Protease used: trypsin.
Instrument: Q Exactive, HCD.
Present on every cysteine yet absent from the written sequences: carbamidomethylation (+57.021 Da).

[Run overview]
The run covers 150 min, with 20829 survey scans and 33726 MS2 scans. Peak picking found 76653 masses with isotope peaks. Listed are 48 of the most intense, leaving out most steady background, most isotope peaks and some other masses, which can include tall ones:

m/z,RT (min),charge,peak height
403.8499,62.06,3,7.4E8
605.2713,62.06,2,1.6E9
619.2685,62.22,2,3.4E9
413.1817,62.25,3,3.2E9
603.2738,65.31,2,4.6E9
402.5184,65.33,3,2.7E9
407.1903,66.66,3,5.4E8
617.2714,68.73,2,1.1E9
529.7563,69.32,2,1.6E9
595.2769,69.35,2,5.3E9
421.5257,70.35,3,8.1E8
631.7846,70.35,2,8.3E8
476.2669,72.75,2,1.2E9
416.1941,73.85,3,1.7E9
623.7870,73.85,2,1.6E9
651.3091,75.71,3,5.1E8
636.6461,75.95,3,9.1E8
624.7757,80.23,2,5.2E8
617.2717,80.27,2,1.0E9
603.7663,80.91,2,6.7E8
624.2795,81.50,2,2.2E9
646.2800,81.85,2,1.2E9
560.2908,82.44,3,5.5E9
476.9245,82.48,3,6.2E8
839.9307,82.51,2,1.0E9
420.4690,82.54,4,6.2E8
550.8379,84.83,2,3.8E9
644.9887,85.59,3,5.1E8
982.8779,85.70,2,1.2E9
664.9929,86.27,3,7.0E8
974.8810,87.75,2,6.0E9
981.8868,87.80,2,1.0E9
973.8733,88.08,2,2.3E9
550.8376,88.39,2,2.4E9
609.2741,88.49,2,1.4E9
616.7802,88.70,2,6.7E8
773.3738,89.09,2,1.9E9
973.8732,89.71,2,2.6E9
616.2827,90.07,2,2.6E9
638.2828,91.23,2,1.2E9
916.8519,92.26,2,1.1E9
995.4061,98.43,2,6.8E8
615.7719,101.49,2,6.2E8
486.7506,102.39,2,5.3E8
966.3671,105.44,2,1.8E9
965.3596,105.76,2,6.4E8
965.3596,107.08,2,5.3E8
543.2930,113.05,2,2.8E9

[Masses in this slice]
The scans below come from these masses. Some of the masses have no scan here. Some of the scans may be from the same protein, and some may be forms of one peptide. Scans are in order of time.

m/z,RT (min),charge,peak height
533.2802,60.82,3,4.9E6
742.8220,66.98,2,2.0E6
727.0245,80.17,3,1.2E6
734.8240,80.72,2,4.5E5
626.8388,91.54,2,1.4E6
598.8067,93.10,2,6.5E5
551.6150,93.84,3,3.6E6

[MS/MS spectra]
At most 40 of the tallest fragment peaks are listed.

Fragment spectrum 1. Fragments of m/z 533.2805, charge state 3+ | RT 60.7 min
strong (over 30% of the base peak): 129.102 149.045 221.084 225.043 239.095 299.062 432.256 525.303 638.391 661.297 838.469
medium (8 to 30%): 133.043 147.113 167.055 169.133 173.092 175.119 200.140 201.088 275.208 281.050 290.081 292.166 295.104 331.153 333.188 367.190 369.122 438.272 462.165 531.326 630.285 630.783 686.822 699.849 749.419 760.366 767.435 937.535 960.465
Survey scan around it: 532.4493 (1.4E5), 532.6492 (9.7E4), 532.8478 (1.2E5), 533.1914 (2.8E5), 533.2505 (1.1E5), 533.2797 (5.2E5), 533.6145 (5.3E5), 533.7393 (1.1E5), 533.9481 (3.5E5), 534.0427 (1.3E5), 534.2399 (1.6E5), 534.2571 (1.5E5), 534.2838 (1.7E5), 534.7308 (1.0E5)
Proposed sequence: none found

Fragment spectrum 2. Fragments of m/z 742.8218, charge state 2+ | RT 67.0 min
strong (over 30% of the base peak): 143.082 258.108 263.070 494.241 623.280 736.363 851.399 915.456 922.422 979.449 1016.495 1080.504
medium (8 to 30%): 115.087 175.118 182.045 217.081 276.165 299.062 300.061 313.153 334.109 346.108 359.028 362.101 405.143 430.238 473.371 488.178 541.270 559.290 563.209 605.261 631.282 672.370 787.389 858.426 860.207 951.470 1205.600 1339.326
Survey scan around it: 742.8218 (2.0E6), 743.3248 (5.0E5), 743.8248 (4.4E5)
Proposed sequence: AADM[+15.9949]TGSDIEAMTR (confidence 98%)
Peaks accounted for: 175.118 -> y(1), 276.165 -> y(2), 922.422 -> y(8), 979.449 -> y(9), 1080.504 -> y(10), 143.082 -> b(2), 258.108 -> b(3), 405.143 -> b(4), 563.209 -> b(6), 605.261 -> y(11)-H2O++, 488.178 -> b(5)-H2O, 115.087 -> a(2), 334.109 -> internal-ADM[+15.9949]

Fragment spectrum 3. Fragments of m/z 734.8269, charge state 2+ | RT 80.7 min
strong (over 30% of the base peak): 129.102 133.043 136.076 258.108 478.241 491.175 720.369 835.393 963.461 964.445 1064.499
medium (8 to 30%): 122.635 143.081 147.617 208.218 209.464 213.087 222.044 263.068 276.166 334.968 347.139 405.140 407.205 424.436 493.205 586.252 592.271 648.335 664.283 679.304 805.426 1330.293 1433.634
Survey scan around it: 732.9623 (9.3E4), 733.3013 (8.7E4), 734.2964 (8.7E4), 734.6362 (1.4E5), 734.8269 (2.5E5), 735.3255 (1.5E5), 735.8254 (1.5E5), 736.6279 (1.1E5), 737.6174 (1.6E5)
Relative to scan 2, this peptide measures about 15.99 Da lighter. Shared peaks include that scan's b(2), b(3) and y(2).
Proposed sequence: AADMTGSDIEAMTR (confidence 99%)
Peaks accounted for: 276.166 -> y(2), 407.205 -> y(3), 478.241 -> y(4), 720.369 -> y(6), 835.393 -> y(7), 143.081 -> b(2), 258.108 -> b(3), 405.140 -> internal-DMTG

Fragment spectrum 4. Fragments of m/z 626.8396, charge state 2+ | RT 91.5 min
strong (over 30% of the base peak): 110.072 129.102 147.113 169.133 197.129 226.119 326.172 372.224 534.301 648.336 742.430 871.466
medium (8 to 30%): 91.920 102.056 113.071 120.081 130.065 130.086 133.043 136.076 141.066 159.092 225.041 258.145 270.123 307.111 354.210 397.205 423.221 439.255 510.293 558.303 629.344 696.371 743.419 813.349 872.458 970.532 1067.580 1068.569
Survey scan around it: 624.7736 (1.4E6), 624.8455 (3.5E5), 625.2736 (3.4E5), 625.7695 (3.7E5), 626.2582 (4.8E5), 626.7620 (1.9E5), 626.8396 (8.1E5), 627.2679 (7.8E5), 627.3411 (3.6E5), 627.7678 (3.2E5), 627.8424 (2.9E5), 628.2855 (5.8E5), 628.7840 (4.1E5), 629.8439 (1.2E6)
Proposed sequence: GGAPVEIAWPQK (confidence 99%)
Peaks accounted for: 147.113 -> y(1), 372.224 -> y(3), 558.303 -> y(4), 629.344 -> y(5), 742.430 -> y(6), 871.466 -> y(7), 970.532 -> y(8), 1067.580 -> y(9), 534.301 -> y(9)++, 129.102 -> y(1)-H2O, 130.086 -> y(1)-NH3, 258.145 -> y(2)-NH3, 354.210 -> y(3)-H2O, 226.119 -> internal-GAP, 326.172 -> internal-PVE, 397.205 -> internal-APVE, 439.255 -> internal-PVEI, 510.293 -> internal-PVEIA, 696.371 -> internal-PVEIAW, 102.056 -> E immonium, 159.092 -> W immonium

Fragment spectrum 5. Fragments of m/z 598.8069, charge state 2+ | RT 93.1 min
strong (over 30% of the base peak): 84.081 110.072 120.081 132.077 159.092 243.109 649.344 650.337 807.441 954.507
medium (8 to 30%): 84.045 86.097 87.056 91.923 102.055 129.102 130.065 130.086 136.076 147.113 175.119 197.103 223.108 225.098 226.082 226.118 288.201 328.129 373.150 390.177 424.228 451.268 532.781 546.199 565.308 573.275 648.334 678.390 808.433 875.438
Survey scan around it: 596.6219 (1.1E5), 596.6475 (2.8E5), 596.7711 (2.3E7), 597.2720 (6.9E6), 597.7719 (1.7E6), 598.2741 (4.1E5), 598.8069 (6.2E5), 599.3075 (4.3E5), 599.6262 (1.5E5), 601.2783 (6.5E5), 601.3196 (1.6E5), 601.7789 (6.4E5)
Proposed sequence: NQFELNYLR (confidence 99%)
Peaks accounted for: 175.119 -> y(1), 288.201 -> y(2), 451.268 -> y(3), 565.308 -> y(4), 678.390 -> y(5), 807.441 -> y(6), 954.507 -> y(7), 243.109 -> b(2), 390.177 -> b(3), 532.781 -> y(8)-H2O++, 225.098 -> b(2)-H2O, 226.082 -> b(2)-NH3, 373.150 -> b(3)-NH3, 87.056 -> a(1), 84.045 -> E-H2O immonium, 86.097 -> L/I immonium, 102.055 -> E immonium, 120.081 -> F immonium, 136.076 -> Y immonium

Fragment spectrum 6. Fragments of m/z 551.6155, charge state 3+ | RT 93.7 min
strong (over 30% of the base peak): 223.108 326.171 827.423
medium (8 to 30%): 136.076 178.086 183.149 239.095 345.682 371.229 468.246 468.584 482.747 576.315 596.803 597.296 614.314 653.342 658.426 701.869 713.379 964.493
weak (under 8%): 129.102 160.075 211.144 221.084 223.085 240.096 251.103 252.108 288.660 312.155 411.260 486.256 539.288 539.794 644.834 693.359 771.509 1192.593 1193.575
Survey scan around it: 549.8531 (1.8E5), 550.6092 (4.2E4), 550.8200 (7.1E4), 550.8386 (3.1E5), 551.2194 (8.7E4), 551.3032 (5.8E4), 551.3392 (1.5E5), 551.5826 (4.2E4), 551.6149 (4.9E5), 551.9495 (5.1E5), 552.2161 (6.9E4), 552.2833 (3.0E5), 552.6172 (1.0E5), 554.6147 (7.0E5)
Proposed sequence: SYPLDIHSVQ[+0.9840]DHLK (confidence 75%)
Peaks accounted for: 827.423 -> y(7), 964.493 -> y(8), 482.747 -> y(8)++, 539.288 -> y(9)++, 1192.593 -> y(10), 596.803 -> y(10)++, 653.342 -> y(11)++, 701.869 -> y(12)++, 468.246 -> y(12)+++, 251.103 -> b(2), 129.102 -> y(1)-H2O, 644.834 -> y(11)-NH3++, 693.359 -> y(12)-NH3++, 223.108 -> a(2), 183.149 -> internal-PL-CO, 211.144 -> internal-PL, 326.171 -> internal-PLD, 576.315 -> internal-PLDIH, 136.076 -> Y immonium, 468.584 -> y(12)+++ M+1, 539.794 -> y(9)++ M+1

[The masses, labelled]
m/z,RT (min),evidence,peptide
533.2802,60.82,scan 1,unknown
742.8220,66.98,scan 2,AADM[+15.9949]TGSDIEAMTR
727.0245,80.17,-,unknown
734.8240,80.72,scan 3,AADMTGSDIEAMTR
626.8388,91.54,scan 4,GGAPVEIAWPQK
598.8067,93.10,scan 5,NQFELNYLR
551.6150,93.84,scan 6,SYPLDIHSVQ[+0.9840]DHLK (uncertain)